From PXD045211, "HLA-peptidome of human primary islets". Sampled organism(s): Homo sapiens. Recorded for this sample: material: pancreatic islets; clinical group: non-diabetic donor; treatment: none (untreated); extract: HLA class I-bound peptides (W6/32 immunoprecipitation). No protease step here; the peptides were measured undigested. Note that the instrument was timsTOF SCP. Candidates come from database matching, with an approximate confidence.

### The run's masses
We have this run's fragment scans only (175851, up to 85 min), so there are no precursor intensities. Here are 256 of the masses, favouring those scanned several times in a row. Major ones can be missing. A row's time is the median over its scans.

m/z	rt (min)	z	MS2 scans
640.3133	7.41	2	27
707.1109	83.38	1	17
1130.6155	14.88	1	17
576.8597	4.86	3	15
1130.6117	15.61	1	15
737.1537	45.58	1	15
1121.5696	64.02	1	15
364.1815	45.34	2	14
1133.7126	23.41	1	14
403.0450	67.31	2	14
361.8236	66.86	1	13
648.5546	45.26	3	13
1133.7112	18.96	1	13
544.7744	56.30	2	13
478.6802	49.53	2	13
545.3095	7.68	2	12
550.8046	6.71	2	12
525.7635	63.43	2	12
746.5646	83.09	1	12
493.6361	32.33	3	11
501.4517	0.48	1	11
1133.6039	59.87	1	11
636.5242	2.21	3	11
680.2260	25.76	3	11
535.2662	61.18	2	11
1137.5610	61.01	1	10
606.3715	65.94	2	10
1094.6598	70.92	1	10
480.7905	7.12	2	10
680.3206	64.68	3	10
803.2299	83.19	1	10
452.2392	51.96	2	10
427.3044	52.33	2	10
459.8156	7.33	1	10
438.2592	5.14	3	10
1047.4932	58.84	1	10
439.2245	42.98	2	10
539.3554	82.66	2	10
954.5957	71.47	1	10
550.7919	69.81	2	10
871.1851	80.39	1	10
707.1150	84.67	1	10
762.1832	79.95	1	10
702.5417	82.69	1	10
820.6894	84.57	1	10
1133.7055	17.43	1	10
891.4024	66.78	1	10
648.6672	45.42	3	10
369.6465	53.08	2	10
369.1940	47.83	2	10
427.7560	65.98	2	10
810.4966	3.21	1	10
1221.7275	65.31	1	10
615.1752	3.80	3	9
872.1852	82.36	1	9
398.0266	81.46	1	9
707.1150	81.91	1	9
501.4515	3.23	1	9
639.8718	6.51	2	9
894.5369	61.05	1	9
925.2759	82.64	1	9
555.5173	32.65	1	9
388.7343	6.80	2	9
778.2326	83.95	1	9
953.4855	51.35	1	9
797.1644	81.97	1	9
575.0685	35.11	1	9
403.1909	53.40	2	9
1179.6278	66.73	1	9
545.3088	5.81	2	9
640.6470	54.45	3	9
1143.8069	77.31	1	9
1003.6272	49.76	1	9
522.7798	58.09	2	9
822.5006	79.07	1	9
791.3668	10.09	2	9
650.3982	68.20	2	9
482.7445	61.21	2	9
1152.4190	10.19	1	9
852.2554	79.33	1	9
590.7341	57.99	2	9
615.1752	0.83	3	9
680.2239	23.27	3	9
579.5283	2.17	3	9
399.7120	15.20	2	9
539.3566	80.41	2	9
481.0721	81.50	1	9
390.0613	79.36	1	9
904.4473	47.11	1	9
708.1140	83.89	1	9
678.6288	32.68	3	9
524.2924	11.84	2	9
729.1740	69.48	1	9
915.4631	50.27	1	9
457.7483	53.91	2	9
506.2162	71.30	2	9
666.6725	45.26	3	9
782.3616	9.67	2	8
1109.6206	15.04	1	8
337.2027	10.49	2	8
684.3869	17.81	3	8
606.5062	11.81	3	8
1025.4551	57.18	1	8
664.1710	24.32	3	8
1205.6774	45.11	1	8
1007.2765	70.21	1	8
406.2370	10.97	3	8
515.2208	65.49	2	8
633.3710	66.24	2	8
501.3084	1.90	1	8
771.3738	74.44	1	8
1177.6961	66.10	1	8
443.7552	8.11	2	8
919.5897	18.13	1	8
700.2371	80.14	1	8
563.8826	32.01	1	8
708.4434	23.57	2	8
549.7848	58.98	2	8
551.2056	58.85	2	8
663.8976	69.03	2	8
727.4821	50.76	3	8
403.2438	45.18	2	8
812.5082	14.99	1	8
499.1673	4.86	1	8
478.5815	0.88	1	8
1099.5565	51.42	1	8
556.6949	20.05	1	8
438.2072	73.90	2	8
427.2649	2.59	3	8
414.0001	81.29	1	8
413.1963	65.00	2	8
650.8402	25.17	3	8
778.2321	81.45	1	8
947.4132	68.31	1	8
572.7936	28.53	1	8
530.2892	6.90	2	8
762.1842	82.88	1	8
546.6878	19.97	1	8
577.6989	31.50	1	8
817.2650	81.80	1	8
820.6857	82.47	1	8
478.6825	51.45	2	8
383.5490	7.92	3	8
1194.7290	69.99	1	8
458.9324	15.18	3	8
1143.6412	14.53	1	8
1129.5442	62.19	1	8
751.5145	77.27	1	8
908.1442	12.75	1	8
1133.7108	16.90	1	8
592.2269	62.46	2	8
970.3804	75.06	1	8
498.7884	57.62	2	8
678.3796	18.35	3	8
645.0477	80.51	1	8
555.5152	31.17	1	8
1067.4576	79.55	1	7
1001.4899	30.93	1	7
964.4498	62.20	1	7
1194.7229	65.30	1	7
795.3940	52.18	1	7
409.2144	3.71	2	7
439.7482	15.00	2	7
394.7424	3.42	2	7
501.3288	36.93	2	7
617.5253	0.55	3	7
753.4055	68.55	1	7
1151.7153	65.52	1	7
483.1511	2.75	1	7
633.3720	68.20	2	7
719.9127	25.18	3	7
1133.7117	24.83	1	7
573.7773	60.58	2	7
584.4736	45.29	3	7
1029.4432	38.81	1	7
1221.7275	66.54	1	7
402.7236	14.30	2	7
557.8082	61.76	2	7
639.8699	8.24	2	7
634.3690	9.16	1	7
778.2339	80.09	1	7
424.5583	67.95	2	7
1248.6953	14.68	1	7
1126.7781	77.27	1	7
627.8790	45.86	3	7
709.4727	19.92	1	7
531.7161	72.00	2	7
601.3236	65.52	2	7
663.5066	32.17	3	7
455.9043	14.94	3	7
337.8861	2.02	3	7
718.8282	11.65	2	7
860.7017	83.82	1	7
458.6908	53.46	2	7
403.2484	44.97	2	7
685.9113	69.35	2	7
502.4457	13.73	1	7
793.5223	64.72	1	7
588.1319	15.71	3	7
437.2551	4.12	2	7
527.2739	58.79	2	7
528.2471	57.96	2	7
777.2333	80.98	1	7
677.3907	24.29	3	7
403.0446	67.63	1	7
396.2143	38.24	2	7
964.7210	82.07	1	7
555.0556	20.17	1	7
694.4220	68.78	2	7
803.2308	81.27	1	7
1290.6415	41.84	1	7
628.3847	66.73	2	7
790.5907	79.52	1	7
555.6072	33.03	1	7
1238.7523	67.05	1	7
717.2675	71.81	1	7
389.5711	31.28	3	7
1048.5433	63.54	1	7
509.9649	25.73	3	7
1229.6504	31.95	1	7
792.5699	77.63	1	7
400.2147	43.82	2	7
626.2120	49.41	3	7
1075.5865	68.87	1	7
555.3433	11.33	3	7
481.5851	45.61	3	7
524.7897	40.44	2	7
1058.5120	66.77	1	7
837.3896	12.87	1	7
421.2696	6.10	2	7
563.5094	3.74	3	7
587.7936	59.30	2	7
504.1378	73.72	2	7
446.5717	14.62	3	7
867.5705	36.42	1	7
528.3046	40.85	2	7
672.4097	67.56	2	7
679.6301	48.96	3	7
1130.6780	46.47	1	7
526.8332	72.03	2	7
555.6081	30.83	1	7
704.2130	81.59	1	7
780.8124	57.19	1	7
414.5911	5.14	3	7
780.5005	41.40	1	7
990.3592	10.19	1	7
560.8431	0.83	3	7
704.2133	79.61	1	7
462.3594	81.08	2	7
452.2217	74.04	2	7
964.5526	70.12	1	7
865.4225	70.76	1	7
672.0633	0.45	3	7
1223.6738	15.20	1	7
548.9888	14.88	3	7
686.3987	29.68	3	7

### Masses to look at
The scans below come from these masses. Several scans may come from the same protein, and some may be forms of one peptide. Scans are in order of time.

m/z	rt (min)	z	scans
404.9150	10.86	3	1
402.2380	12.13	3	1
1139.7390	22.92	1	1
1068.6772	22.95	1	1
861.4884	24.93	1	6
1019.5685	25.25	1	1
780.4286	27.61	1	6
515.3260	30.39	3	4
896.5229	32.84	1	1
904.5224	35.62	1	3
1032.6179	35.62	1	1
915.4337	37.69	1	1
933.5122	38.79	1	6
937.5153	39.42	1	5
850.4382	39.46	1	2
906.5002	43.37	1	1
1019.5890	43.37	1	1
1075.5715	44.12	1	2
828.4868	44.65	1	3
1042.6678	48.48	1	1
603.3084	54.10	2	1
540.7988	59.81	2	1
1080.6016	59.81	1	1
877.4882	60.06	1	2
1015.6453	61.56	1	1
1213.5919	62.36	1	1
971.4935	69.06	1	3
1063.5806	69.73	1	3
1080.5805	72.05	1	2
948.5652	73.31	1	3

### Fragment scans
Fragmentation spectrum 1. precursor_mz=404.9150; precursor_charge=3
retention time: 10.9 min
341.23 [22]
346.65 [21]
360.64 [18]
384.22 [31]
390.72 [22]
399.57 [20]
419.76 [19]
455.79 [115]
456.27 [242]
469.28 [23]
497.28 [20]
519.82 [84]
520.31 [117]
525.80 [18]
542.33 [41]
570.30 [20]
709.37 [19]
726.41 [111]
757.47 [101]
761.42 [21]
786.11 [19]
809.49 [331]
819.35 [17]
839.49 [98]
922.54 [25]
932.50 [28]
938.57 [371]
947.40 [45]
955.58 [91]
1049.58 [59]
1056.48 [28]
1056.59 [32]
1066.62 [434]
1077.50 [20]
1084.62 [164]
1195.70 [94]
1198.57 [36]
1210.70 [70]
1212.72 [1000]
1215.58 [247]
Best match: RLADGGRLVQK (prob. 99%)
Source protein: NSFL1 cofactor p47 (NSFL1C, Q9UNZ2)
Peak annotations: b3 341.23, b4 456.27, y10-H2O^2 519.82, y10-NH3^2 520.31, b6 570.30, b7-NH3 709.37, b7 726.41, y7 757.47, b8 839.49, b9 938.57, b10-NH3 1049.58, y10 1056.59, b10 1066.62, prec 1212.72

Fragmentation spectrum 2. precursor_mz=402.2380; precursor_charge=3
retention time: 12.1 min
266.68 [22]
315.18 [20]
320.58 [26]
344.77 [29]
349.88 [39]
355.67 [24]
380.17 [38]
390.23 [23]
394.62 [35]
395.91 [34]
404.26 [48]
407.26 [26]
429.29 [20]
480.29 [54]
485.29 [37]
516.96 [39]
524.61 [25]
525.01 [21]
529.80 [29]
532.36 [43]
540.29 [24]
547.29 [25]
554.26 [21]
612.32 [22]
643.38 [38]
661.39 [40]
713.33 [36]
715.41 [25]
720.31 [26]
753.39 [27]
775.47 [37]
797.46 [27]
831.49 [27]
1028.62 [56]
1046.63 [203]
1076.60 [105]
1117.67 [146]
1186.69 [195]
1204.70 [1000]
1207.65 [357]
Best match: SASKGLEKKEK (prob. 99%)
Source protein: Signal peptide peptidase (HM13, Q8TCT9)
Peak annotations: y4^2 266.68, y3 404.26, y7-H2O^2 407.26, y8^2 480.29, b10^2 529.80, y4 532.36, y5-H2O 643.38, y5 661.39, y7 831.49, y9-H2O 1028.62, y9 1046.63, y10 1117.67, prec 1204.70

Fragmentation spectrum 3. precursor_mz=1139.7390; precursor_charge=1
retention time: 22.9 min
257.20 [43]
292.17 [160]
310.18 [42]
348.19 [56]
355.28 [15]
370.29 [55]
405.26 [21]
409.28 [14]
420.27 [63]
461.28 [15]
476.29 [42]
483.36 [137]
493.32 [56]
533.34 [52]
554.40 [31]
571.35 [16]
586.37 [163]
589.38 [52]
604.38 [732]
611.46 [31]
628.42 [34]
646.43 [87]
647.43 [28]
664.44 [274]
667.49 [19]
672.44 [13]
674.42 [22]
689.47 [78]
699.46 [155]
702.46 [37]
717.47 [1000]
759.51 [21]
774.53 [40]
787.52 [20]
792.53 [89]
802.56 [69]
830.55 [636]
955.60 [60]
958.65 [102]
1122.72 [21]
Best match: ALYKKILKY (prob. 99%)
Source protein: Ras-related protein Rab-20 (RAB20, Q9NX57)
Peak annotations: internal KK 257.20, y2-H2O 292.17, y2 310.18, b3 348.19, internal KIL 355.28, internal KKI 370.29, y3-H2O 405.26, internal YKK 420.27, b4 476.29, internal KKIL 483.36, internal LYKK 533.34, b5-H2O 586.37, b5 604.38, y5 664.44, a6 689.47, b6-H2O 699.46, b6 717.47, y6 792.53, a7 802.56, b7 830.55, y7 955.60, b8 958.65

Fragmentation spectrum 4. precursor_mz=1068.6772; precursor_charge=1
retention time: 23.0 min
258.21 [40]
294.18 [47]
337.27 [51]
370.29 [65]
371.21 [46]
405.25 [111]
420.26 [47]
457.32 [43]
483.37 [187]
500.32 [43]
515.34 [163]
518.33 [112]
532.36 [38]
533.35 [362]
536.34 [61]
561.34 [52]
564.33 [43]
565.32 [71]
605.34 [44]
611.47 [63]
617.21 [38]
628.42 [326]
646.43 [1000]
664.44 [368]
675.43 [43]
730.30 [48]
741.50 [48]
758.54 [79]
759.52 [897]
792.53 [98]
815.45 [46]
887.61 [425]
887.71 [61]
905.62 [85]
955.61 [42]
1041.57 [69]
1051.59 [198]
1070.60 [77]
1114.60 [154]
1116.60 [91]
Against scan 3, this peptide measures about 71.06 Da lighter. Recurring here: scan 3's y5, y6 and y7.
Best match: LYKKILKY (prob. 99%)
Source protein: Ras-related protein Rab-20 (RAB20, Q9NX57)
Peak annotations: b3 405.25, internal YKK 420.26, internal KKIL 483.37, b4-H2O 515.34, y4-H2O 518.33, b4 533.35, y4 536.34, b5-H2O 628.42, b5 646.43, y5 664.44, b6-H2O 741.50, b6 759.52, y6 792.53, b7 887.61, y7 955.61

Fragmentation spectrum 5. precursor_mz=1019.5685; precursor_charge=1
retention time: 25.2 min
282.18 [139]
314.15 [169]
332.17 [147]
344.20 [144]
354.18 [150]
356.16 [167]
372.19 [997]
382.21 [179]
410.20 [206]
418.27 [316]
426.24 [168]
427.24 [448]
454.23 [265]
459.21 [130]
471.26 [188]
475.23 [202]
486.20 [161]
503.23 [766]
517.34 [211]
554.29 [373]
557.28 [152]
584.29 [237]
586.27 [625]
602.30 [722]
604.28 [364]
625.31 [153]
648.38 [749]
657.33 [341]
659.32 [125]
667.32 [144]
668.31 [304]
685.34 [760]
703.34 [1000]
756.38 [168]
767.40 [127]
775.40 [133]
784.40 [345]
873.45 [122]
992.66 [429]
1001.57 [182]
Best match: GTNVMVTVAK (prob. 99%)
Source protein: Signal peptide peptidase (HM13, Q8TCT9)
Peak annotations: internal MVT-H2O 314.15, internal MVT 332.17, a4 344.20, b4 372.19, y4 418.27, a5 475.23, b5-NH3 486.20, b5 503.23, y5 517.34, b6-H2O 584.29, b6 602.30, y6 648.38, b7-H2O 685.34, b7 703.34, b8-H2O 784.40, b9 873.45

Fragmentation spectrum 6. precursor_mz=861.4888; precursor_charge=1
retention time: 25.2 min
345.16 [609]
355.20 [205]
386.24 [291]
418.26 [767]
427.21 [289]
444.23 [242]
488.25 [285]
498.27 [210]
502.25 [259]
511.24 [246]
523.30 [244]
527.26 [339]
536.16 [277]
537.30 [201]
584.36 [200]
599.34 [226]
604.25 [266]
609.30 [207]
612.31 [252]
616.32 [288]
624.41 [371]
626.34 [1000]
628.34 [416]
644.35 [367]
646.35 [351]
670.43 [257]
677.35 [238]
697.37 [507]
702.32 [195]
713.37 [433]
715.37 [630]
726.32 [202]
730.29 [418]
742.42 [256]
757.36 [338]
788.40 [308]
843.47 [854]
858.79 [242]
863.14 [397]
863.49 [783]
Best match: NVMVTVAK (prob. 98%)
Source protein: Signal peptide peptidase (HM13, Q8TCT9)
Peak annotations: b3 345.16, y4 418.26, b4-NH3 427.21, b4 444.23, b5-H2O 527.26, b6-H2O 626.34, b6 644.35, b7-H2O 697.37, b7 715.37, prec-H2O 843.47

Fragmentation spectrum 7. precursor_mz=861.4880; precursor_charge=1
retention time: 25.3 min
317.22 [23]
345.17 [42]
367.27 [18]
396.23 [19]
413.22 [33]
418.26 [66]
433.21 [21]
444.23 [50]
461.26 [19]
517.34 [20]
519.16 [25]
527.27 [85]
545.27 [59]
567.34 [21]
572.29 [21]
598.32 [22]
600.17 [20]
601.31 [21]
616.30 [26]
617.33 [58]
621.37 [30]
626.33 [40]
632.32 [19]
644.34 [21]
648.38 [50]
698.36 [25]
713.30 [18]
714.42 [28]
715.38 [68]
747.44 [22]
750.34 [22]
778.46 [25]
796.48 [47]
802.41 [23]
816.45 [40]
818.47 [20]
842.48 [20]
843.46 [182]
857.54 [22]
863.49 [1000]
The same precursor as scan 6 and at about the same time. The peaks in common include scan 6's b3, b4, b6, b7 and y4.
Best match: NVMVTVAK (prob. 99%)
Source protein: Signal peptide peptidase (HM13, Q8TCT9)
Peak annotations: y3 317.22, b3 345.17, y4 418.26, b4 444.23, y5 517.34, b5-H2O 527.27, b5 545.27, b6-H2O 626.33, b6 644.34, y6 648.38, b7-NH3 698.36, b7 715.38, y7 747.44, prec-H2O 843.46

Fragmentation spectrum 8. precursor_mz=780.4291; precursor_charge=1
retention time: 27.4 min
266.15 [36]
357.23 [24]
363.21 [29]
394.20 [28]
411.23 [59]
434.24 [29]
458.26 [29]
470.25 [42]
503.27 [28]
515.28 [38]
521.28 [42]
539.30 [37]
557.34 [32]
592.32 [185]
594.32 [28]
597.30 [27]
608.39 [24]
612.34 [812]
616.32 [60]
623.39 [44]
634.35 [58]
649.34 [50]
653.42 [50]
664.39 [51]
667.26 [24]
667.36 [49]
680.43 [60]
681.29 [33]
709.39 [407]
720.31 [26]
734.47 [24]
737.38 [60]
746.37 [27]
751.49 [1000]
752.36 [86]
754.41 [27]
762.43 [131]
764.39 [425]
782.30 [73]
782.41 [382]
Best match: APPPASAGL (prob. 98%)
Source protein: Negative regulator of P-body association (NBDY, A0A0U1RRE5)
Peak annotations: b3 266.15, b4 363.21, b5 434.24, b6-H2O 503.27, y6 515.28, b6 521.28, b7 592.32, y7-H2O 594.32, y7 612.34, b8 649.34, y8 709.39, prec-H2O 762.43

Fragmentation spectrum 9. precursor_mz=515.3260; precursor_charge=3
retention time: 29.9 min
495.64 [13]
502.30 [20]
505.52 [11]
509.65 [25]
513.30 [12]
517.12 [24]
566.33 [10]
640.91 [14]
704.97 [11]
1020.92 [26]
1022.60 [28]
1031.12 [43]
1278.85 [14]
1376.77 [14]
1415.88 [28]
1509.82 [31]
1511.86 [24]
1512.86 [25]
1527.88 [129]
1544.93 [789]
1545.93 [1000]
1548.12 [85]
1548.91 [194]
Best match: no reliable match

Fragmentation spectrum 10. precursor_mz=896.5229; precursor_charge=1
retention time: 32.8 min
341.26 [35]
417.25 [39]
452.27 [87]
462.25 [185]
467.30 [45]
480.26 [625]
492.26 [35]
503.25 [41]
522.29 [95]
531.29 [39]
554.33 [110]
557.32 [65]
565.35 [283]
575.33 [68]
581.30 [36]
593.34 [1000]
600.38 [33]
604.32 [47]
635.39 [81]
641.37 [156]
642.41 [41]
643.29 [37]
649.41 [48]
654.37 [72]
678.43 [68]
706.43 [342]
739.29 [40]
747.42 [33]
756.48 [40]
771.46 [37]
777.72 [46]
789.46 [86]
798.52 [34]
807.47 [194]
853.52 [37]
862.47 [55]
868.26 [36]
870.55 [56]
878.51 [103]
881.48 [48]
Best match: ALASHILTA (prob. 99%)
Source protein: DNA fragmentation factor subunit alpha (DFFA, O00273)
Peak annotations: a5 452.27, b5-H2O 462.25, b5 480.26, y5 554.33, a6 565.35, b6-H2O 575.33, b6 593.34, y6 641.37, a7 678.43, b7 706.43, b8-H2O 789.46, b8 807.47, prec-H2O 878.51

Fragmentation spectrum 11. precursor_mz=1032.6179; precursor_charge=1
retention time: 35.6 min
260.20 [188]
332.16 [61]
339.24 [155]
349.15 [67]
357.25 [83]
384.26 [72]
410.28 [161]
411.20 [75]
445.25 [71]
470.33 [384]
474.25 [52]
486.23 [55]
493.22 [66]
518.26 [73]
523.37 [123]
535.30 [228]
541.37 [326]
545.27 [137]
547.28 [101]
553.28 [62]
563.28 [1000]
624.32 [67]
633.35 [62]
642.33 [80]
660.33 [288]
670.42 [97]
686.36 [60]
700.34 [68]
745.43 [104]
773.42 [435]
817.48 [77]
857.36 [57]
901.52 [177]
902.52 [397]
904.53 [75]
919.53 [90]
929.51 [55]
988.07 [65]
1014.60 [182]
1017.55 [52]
Best match: KSFEAPIKL (prob. 99%)
Source protein: Signal peptide peptidase (HM13, Q8TCT9)
Peak annotations: y2 260.20, internal PIK 339.24, internal APIK 410.28, y4 470.33, b4-H2O 474.25, a5 535.30, y5 541.37, b5-H2O 545.27, b5 563.28, b6-H2O 642.33, b6 660.33, y6 670.42, a7 745.43, b7 773.42, y7 817.48, b8 901.52, y8 904.53, prec-H2O 1014.60

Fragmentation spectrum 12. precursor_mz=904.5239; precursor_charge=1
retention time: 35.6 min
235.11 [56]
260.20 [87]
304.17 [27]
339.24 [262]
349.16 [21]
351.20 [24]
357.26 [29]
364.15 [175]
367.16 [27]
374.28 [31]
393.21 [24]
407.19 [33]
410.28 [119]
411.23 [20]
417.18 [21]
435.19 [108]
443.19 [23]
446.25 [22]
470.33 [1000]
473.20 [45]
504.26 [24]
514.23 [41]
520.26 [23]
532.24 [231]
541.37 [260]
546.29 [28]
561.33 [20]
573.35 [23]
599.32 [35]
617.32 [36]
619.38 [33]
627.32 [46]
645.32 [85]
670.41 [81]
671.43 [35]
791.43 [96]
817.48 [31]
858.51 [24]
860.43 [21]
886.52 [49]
Against scan 11, this peptide measures about 128.09 Da lighter. Shared peaks include that scan's y4, y5, y6 and y7. Shifted by that mass: that scan's b5 to 435.19 (b4 here), b6 to 532.24 (b5 here), b7 to 645.32 (b6 here).
Best match: SFEAPIKL (prob. 99%)
Source protein: Signal peptide peptidase (HM13, Q8TCT9)
Peak annotations: b2 235.11, internal PIK 339.24, b3 364.15, a4 407.19, internal APIK 410.28, internal EAPI 411.23, b4-H2O 417.18, b4 435.19, y4 470.33, b5-H2O 514.23, b5 532.24, y5 541.37, b6-H2O 627.32, b6 645.32, y6 670.41, y6 M+1 671.43, y7 817.48

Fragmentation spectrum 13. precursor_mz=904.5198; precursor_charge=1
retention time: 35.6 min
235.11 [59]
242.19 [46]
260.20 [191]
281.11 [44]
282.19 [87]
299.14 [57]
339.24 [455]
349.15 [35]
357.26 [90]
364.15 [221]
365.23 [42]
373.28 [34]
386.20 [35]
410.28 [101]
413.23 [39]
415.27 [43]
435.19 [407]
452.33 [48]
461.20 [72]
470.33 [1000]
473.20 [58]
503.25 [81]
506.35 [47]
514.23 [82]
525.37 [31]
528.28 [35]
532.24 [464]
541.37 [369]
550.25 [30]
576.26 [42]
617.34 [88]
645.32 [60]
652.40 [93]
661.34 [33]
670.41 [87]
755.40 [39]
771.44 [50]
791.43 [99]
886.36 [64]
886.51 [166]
Same precursor as scan 12 and at about the same time. Shared peaks include scan 12's b2, b3, b4, b5, b6, y4, y5 and y6.
Best match: SFEAPIKL (prob. 99%)
Source protein: Signal peptide peptidase (HM13, Q8TCT9)
Peak annotations: b2 235.11, y2-H2O 242.19, y2 260.20, internal API 282.19, internal PIK 339.24, b3 364.15, y3 373.28, internal APIK 410.28, b4 435.19, y4-H2O 452.33, y4 470.33, b5-H2O 514.23, b5 532.24, y5 541.37, a6 617.34, b6 645.32, y6-H2O 652.40, y6 670.41, b7-H2O 755.40, prec-H2O 886.51

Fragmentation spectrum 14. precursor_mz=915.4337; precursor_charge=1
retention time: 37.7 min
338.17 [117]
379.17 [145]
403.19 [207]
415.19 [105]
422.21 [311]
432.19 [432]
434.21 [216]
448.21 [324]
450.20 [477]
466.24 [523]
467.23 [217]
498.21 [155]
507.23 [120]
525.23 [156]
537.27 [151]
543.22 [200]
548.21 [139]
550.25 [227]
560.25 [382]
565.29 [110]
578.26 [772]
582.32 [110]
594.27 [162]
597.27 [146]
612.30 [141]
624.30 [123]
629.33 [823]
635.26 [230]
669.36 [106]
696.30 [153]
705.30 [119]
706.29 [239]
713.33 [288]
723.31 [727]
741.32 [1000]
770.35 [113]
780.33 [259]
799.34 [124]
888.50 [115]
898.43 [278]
Best match: GSFSAQYGV (prob. 99%)
Source protein: TOX high mobility group box family member 4 (TOX4, O94842)
Peak annotations: y3 338.17, b4 379.17, a5 422.21, b5-H2O 432.19, internal FSAQ 434.21, b5 450.20, y4 466.24, y5 537.27, b6-H2O 560.25, b6 578.26, y6 624.30, a7 713.33, b7-H2O 723.31, b7 741.32, b8-H2O 780.33

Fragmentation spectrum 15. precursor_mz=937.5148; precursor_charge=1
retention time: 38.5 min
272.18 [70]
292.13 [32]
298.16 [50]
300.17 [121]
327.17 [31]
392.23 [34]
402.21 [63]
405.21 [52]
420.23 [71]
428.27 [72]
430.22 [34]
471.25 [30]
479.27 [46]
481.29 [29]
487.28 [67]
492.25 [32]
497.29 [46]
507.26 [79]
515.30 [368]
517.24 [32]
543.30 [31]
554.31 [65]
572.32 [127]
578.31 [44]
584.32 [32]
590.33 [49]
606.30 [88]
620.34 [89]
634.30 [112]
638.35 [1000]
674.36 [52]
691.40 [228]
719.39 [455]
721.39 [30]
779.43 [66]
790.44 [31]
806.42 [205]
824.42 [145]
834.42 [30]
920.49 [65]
Best match: LWKSGFSL (prob. 98%)
Source protein: NSFL1 cofactor p47 (NSFL1C, Q9UNZ2)
Peak annotations: a2 272.18, internal SGF 292.13, b2 300.17, internal WKS 402.21, y4-H2O 405.21, internal KSGF 420.23, b3 428.27, y5-H2O 492.25, b4-H2O 497.29, b4 515.30, b5-H2O 554.31, b5 572.32, y6-H2O 620.34, y6 638.35, a6 691.40, b6 719.39, b7 806.42, y7 824.42, prec-NH3 920.49

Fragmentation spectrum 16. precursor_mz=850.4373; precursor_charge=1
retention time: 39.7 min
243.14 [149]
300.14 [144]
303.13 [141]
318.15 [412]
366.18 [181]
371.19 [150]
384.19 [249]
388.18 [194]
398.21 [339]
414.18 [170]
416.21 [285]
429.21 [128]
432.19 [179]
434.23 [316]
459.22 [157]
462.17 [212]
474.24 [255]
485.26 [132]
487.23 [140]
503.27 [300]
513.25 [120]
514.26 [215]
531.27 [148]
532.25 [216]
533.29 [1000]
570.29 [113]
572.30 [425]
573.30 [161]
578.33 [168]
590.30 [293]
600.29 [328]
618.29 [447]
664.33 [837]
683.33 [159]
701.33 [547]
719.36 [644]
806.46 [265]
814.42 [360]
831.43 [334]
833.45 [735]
Best match: SVMVGGSTL (prob. 98%)
Source protein: Guanine nucleotide exchange factor VAV2 (VAV2, P52735)
Peak annotations: internal GGST 303.13, b3 318.15, y5-H2O 416.21, y5 434.23, b5 474.24, a6 503.27, b6-H2O 513.25, b6 531.27, y6 533.29, a7 590.30, b7-H2O 600.29, b7 618.29, y7 664.33, b8-H2O 701.33, b8 719.36

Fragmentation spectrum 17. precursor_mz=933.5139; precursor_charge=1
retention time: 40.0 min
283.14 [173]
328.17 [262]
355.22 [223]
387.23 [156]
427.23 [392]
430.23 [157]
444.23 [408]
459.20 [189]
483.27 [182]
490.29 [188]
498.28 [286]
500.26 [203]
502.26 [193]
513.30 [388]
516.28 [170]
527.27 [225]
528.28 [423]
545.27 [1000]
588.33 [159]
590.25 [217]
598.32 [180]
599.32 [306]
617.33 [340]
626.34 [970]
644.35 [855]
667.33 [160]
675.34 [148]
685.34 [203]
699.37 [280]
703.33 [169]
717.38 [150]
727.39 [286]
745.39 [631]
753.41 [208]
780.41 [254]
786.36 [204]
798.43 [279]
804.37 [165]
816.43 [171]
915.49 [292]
Best match: MIAQTVTAV (prob. 99%)
Source protein: ADP/ATP translocase 2 (SLC25A5, P05141) (or a close relative)
Peak annotations: internal QTVT 430.23, b4 444.23, y5 490.29, b5-H2O 527.27, b5 545.27, b6-H2O 626.34, b6 644.35, b7-H2O 727.39, b7 745.39, b8-H2O 798.43, b8 816.43, prec-H2O 915.49

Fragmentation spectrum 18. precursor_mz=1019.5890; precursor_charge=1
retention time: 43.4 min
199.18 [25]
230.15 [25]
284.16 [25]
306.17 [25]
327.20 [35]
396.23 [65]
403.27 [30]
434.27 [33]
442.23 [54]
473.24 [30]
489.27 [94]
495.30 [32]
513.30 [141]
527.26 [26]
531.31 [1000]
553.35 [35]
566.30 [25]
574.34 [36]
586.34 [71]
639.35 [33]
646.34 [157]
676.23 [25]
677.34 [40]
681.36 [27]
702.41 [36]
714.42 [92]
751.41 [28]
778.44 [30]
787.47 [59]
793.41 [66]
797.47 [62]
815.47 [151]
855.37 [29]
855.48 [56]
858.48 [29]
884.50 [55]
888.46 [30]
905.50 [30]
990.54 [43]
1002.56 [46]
Best match: ILFDPKTSV (prob. 99%)
Source protein: CAP-Gly domain-containing linker protein 4 (CLIP4, Q8N3C7)
Peak annotations: a2 199.18, internal KT 230.15, y3 306.17, internal PKT 327.20, y4 434.27, internal DPKT 442.23, internal LFDP 473.24, b4 489.27, y5-H2O 513.30, y5 531.31, b5 586.34, y6 646.34, b6 714.42, a7 787.47, y7 793.41, b7-H2O 797.47, b7 815.47, b8-H2O 884.50, y8-H2O 888.46, prec-NH3 1002.56

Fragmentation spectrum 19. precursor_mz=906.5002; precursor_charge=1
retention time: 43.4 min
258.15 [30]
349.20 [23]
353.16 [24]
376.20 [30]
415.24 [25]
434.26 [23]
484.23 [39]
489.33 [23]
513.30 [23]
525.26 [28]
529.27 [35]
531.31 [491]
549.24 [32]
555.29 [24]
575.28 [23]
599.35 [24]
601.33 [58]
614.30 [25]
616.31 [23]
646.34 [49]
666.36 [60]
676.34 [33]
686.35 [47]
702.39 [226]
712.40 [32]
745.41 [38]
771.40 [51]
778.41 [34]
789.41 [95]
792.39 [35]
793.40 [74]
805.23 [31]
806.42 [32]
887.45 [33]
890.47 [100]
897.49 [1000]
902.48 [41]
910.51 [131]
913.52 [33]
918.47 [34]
Against scan 18, the neutral mass is about 113.09 Da lighter. Recurring here: that scan's y4, y5, y6 and y7. Shifted by that mass: scan 18's b6 to 601.33 (b5 here), b7 to 702.39 (b6 here).
Best match: LFDPKTSV (prob. 99%)
Source protein: CAP-Gly domain-containing linker protein 4 (CLIP4, Q8N3C7)
Peak annotations: y4 434.26, y5-H2O 513.30, y5 531.31, b5 601.33, y6 646.34, b6 702.39, b7-H2O 771.40, b7 789.41, y7 793.40

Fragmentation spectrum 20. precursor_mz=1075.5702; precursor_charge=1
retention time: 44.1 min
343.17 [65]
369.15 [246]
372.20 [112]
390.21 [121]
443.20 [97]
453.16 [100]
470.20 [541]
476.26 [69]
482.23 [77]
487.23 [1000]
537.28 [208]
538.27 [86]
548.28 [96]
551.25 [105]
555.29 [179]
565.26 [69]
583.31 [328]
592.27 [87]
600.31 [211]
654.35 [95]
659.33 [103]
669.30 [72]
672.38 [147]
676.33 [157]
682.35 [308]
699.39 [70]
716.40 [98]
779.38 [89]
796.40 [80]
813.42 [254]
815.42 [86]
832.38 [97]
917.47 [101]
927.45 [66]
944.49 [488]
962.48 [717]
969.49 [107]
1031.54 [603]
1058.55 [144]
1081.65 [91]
Best match: TRNDIVNML (prob. 99%)
Source protein: Ras-related protein Rab-18 (RAB18, Q9NP72)
Peak annotations: b3 372.20, b4-NH3 470.20, y4 476.26, b4 487.23, b5 600.31, b6-NH3 682.35, b6 699.39, b7-NH3 796.40, b7 813.42, b8-NH3 927.45, prec-NH3 1058.55

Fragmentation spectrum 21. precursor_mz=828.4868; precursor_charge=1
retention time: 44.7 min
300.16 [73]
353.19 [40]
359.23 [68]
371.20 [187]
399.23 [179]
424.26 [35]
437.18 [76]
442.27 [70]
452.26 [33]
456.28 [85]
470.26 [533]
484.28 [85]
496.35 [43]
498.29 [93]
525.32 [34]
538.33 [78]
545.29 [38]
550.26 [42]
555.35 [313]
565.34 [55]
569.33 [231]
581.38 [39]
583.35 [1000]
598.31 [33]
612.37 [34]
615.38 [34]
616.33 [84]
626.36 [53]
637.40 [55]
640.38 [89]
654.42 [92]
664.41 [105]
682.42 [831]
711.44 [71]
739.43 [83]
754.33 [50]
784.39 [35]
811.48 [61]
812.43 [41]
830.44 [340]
Best match: VLAGELVGA (prob. 99%)
Source protein: Protein ARMCX6 (ARMCX6, Q7L4S7)
Peak annotations: internal GEL 300.16, y4 359.23, internal LAGE 371.20, internal GELV 399.23, a5 442.27, b5-H2O 452.26, b5 470.26, y6 545.29, a6 555.35, b6-H2O 565.34, b6 583.35, y7 616.33, a7 654.42, b7-H2O 664.41, b7 682.42, a8 711.44, b8 739.43

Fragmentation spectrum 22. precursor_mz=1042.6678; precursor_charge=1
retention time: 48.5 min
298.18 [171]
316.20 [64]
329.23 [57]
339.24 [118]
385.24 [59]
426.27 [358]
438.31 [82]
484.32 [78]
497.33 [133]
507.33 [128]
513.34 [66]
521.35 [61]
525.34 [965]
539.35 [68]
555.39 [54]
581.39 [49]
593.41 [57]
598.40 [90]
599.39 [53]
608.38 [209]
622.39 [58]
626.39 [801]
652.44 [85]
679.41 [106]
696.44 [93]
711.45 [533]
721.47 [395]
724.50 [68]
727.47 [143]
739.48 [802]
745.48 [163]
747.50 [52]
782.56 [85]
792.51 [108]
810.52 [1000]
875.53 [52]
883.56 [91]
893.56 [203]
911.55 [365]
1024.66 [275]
Best match: SPIKVTLATL (prob. 99%)
Source protein: Nucleophosmin (NPM1, P06748)
Peak annotations: b3 298.18, internal KVT 329.23, internal PIK 339.24, internal VTLA 385.24, b4 426.27, internal PIKV 438.31, b5-H2O 507.33, b5 525.34, internal PIKVT 539.35, a6 598.40, a6 M+1 599.39, b6-H2O 608.38, b6 626.39, internal PIKVTL 652.44, b7-H2O 721.47, y7-H2O 727.47, b7 739.48, y7 745.48, b8-H2O 792.51, b8 810.52, a9 883.56, b9-H2O 893.56, b9 911.55, prec-H2O 1024.66

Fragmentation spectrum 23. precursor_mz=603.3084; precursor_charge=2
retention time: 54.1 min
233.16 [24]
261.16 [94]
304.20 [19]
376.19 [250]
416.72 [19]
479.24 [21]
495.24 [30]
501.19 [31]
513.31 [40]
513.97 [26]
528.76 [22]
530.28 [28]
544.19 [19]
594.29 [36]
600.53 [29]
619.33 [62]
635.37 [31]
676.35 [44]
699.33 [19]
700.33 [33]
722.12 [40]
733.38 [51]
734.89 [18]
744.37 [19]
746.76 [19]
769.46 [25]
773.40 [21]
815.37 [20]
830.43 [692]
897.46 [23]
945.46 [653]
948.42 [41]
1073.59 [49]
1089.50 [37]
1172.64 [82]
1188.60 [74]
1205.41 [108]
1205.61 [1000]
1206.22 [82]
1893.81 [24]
Best match: FLDPGGPMMKL (prob. 99%)
Source protein: Sphingomyelin phosphodiesterase 4 (SMPD4, Q9NXE4)
Peak annotations: a2 233.16, b2 261.16, b3 376.19, b10-H2O^2 528.76, prec-H2O^2 594.29, y5 619.33, y6 676.35, y7 733.38, b8 815.37, y8 830.43, y9 945.46, prec 1205.61

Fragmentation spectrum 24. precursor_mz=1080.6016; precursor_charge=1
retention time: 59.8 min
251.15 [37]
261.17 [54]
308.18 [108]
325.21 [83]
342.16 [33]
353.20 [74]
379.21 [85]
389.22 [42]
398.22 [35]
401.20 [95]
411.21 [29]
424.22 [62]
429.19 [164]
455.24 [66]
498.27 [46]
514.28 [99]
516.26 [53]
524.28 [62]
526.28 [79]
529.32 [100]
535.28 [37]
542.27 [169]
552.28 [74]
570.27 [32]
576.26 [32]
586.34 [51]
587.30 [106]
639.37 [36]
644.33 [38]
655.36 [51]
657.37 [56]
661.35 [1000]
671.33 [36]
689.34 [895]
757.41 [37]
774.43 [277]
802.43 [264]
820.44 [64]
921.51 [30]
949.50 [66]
Best match: FLYAGHIFL (prob. 99%)
Source protein: DDB1- and CUL4-associated factor 15 (DCAF15, Q66K64)
Peak annotations: b2 261.17, internal GHI 308.18, internal AGHI 379.21, internal HIF 398.22, b3 424.22, internal YAGH 429.19, internal GHIF 455.24, a5 524.28, y4 529.32, b5 552.28, y5 586.34, y6 657.37, a6 661.35, b6-H2O 671.33, b6 689.34, a7 774.43, b7 802.43, y7 820.44, a8 921.51, b8 949.50

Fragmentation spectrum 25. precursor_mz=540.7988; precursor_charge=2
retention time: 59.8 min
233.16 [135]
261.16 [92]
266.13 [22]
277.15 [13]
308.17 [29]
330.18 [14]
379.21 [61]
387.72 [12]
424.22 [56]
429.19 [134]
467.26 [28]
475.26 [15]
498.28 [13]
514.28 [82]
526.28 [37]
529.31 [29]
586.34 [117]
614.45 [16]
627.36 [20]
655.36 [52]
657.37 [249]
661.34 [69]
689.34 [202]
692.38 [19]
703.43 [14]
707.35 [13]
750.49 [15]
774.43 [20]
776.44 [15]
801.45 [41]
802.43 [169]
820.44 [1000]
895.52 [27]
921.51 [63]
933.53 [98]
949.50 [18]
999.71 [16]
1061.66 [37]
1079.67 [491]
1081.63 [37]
The same neutral mass as scan 24, in a different charge state and at about the same time. Recurring here: scan 24's b3, b6, b7, b8, y4, y5, y6 and y7.
Best match: FLYAGHIFL (prob. 99%)
Source protein: DDB1- and CUL4-associated factor 15 (DCAF15, Q66K64)
Peak annotations: a2 233.16, b2 261.16, internal AGH 266.13, internal LY 277.15, internal GHI 308.17, internal AGHI 379.21, b3 424.22, internal YAGH 429.19, y8^2 467.26, b8^2 475.26, y4 529.31, y5 586.34, y6 657.37, a6 661.34, b6 689.34, a7 774.43, b7 802.43, y7 820.44, a8 921.51, y8 933.53, b8 949.50

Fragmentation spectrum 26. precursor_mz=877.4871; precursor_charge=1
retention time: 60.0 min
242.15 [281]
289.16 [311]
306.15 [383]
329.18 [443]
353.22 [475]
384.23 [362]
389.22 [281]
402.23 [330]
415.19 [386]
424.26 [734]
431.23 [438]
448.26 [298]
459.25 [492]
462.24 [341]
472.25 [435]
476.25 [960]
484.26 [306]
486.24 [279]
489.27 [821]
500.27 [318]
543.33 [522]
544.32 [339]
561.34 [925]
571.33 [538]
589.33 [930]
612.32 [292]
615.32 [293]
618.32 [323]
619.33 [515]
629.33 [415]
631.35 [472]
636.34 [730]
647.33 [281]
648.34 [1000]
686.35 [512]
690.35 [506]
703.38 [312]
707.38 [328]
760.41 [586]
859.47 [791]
Best match: GLAFSLNGV (prob. 99%)
Source protein: Signal peptide peptidase (HM13, Q8TCT9)
Peak annotations: b3 242.15, y3 289.16, internal AFS 306.15, y4-H2O 384.23, b4 389.22, y4 402.23, a5 448.26, internal FSLN 462.24, y5-NH3 472.25, b5 476.25, y5 489.27, a6 561.34, b6-H2O 571.33, b6 589.33, y6-H2O 618.32, y6 636.34, b7-NH3 686.35, y7-NH3 690.35, b7 703.38, y7 707.38, b8 760.41, prec-H2O 859.47

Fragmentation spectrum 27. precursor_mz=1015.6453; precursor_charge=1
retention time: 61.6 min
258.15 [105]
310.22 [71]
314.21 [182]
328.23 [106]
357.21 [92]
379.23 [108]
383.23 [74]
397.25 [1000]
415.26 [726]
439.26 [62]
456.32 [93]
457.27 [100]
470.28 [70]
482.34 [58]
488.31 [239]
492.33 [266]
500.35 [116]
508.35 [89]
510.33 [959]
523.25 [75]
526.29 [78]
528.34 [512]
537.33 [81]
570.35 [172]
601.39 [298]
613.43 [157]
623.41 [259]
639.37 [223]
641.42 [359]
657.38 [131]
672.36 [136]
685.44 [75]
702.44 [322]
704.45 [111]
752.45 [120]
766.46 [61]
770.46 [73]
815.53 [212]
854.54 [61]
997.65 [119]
Best match: SLITLIEKV (prob. 99%)
Source protein: Carboxypeptidase D (CPD, O75976)
Peak annotations: internal EK 258.15, internal LIT-H2O 310.22, b3 314.21, internal LIT 328.23, y3-H2O 357.21, b4-H2O 397.25, b4 415.26, internal TLIE 457.27, y4 488.31, a5 500.35, b5-H2O 510.33, b5 528.34, y5 601.39, a6 613.43, b6-H2O 623.41, b6 641.42, y6 702.44, b7-H2O 752.45, b7 770.46, y7 815.53, prec-H2O 997.65

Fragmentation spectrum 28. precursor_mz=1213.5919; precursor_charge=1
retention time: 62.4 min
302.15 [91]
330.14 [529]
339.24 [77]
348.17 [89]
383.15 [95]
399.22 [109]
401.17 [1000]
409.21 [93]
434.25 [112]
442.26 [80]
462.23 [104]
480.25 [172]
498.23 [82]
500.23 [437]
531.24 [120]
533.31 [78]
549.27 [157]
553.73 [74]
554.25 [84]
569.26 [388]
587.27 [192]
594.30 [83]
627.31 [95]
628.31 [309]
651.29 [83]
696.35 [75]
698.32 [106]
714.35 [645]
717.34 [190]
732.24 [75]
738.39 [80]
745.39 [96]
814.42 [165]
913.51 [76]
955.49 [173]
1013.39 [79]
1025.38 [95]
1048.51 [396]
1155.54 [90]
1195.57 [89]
Best match: [Acetyl]-TDAAVSFAKDF (prob. 99%)
Source protein: ADP/ATP translocase 2 (SLC25A5, P05141)
Peak annotations: b3 330.14, b4 401.17, y3 409.21, internal SFAK 434.25, y4-H2O 462.23, y4 480.25, b5 500.23, b6-H2O 569.26, b6 587.27, y5 627.31, y6-H2O 696.35, y6 714.35, y9 955.49, b10 1048.51, prec-H2O 1195.57

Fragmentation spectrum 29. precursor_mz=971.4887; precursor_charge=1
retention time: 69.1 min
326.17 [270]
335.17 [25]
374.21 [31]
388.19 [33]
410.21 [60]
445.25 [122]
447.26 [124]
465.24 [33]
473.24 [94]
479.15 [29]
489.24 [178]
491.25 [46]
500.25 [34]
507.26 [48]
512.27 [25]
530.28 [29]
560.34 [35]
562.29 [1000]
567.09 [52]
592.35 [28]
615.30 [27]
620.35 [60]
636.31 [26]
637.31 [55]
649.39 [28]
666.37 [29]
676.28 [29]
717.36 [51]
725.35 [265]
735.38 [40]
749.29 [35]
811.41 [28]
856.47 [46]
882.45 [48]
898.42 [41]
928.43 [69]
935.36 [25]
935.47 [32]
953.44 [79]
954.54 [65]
Best match: FVYPLDFA (prob. 99%)
Source protein: ADP/ATP translocase 2 (SLC25A5, P05141) (or a close relative)
Peak annotations: internal PLD 326.17, internal YPL 374.21, b3 410.21, y4 465.24, internal PLDF 473.24, internal YPLD 489.24, b4 507.26, y5 562.29, a5 592.35, b5 620.35, b6-H2O 717.36, y6 725.35, b6 735.38, b7 882.45

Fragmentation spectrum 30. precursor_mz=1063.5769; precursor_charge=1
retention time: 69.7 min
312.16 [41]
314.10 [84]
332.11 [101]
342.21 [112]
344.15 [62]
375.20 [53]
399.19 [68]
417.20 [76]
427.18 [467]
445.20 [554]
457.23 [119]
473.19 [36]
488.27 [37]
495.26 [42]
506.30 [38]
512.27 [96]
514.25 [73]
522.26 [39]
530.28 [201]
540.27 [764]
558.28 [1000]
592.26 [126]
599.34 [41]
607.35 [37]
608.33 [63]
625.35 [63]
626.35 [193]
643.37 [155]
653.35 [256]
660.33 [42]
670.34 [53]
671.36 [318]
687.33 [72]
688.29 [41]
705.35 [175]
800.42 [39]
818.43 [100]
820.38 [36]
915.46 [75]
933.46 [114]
Best match: IIDDTIFNL (prob. 99%)
Source protein: NPC intracellular cholesterol transporter 1 (NPC1, O15118)
Peak annotations: internal DDT-H2O 314.10, internal DDT 332.11, b3 342.21, internal IDD 344.15, y3-H2O 375.20, internal IDDT 445.20, b4 457.23, y4 506.30, a5 530.28, b5-H2O 540.27, b5 558.28, y5 607.35, a6 643.37, b6-H2O 653.35, b6 671.36, y6-NH3 705.35, b7-H2O 800.42, b7 818.43, y7-NH3 820.38, b8-NH3 915.46, y8-NH3 933.46

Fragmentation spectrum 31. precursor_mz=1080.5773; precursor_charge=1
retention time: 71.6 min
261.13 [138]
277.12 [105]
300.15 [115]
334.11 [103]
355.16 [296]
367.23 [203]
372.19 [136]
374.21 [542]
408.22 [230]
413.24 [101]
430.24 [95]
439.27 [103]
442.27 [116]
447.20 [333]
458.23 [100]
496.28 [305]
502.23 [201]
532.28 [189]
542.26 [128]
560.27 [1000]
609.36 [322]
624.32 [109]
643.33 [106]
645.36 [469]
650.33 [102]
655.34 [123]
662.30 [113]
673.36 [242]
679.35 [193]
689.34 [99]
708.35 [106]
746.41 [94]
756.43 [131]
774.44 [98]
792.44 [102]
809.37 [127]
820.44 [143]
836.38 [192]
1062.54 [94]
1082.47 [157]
Best match: M[Oxidation]LIGEIFEL (prob. 99%)
Source protein: Sorting nexin-25 (SNX25, Q9H3E2) (or a close relative)
Peak annotations: b2 261.13, internal IGE 300.15, b4-CH4SO 367.23, b3 374.21, y3 408.22, internal LIGE 413.24, b5-CH4SO 496.28, a5 532.28, b5-H2O 542.26, b5 560.27, b6-CH4SO 609.36, a6 645.36, y5 650.33, b6-H2O 655.34, b6 673.36, y6-H2O 689.34, b7-CH4SO 756.43, a7 792.44, b7 820.44, prec-H2O 1062.54

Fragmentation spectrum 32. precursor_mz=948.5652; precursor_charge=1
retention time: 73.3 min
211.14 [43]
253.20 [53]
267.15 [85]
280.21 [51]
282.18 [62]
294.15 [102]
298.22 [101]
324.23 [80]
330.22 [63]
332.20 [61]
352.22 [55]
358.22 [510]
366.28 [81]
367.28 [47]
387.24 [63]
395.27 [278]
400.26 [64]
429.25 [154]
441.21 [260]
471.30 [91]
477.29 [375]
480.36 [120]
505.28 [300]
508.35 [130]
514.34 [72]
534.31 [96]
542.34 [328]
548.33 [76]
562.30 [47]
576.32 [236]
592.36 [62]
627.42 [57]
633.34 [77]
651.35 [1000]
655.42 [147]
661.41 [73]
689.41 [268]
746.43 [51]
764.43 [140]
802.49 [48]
Best match: ALLPIFFGA (prob. 99%)
Source protein: Signal peptide peptidase (HM13, Q8TCT9)
Peak annotations: y3 294.15, b3 298.22, internal LLP 324.23, internal PIF 358.22, a4 367.28, b4 395.27, y4 441.21, internal LPIF 471.30, a5 480.36, internal PIFF 505.28, b5 508.35, internal PIFFG 562.30, a6 627.42, y6 651.35, b6 655.42, y7 764.43, b7 802.49

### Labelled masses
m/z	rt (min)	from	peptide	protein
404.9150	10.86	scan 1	RLADGGRLVQK	NSFL1C
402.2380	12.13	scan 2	SASKGLEKKEK	HM13
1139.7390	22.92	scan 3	ALYKKILKY	RAB20
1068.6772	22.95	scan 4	LYKKILKY	RAB20
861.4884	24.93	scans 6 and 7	NVMVTVAK	HM13
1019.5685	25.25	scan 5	GTNVMVTVAK	HM13
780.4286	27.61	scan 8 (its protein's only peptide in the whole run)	APPPASAGL	NBDY (rests on one peptide)
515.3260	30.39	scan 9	unknown	-
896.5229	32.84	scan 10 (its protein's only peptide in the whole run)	ALASHILTA	DFFA (rests on one peptide)
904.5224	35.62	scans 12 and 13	SFEAPIKL	HM13
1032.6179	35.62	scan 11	KSFEAPIKL	HM13
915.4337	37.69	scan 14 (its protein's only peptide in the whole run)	GSFSAQYGV	TOX4 (rests on one peptide)
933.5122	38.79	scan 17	MIAQTVTAV	SLC25A5 (or a close relative)
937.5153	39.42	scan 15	LWKSGFSL	NSFL1C
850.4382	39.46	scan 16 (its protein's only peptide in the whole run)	SVMVGGSTL	VAV2 (rests on one peptide)
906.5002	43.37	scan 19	LFDPKTSV	CLIP4
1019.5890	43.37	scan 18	ILFDPKTSV	CLIP4
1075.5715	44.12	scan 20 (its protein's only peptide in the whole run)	TRNDIVNML	RAB18 (rests on one peptide)
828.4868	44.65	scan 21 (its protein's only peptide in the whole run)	VLAGELVGA	ARMCX6 (rests on one peptide)
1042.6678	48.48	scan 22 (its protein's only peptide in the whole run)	SPIKVTLATL	NPM1 (rests on one peptide)
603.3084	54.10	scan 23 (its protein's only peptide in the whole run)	FLDPGGPMMKL	SMPD4 (rests on one peptide)
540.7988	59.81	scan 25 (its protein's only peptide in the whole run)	FLYAGHIFL	DCAF15 (rests on one peptide)
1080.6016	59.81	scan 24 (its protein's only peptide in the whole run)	FLYAGHIFL	DCAF15 (rests on one peptide)
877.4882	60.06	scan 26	GLAFSLNGV	HM13
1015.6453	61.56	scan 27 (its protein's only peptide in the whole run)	SLITLIEKV	CPD (rests on one peptide)
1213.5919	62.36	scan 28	[Acetyl]-TDAAVSFAKDF	SLC25A5
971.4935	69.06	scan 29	FVYPLDFA	SLC25A5 (or a close relative)
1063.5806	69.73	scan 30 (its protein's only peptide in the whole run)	IIDDTIFNL	NPC1 (rests on one peptide)
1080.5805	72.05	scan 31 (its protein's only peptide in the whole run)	M[Oxidation]LIGEIFEL	SNX25 (or a close relative) (rests on one peptide)
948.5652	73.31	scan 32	ALLPIFFGA	HM13

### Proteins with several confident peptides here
- Scans 1 and 15: 2 peptides of NSFL1 cofactor p47 (NSFL1C, Q9UNZ2). These scans cover residues 186-193 and 301-311 of its 370 residues.
- Scans 2, 5, 6, 7, 11, 12, 13, 26 and 32: 7 peptides of Signal peptide peptidase (HM13, Q8TCT9). These scans cover residues 43-51, 189-197, 225-242 and 367-377 of its 377 residues.
- Scans 3 and 4: 2 peptides of Ras-related protein Rab-20 (RAB20, Q9NX57). These scans cover residues 156-164 of its 234 residues.
- Scans 17, 28 and 29: 3 peptides of ADP/ATP translocase 2 (SLC25A5, P05141). These scans cover residues 2-12, 130-137 and 215-223 of its 298 residues. 2 of the peptides could also come from a close relative.
- Scans 18 and 19: 2 peptides of CAP-Gly domain-containing linker protein 4 (CLIP4, Q8N3C7). These scans cover residues 59-67 of its 705 residues.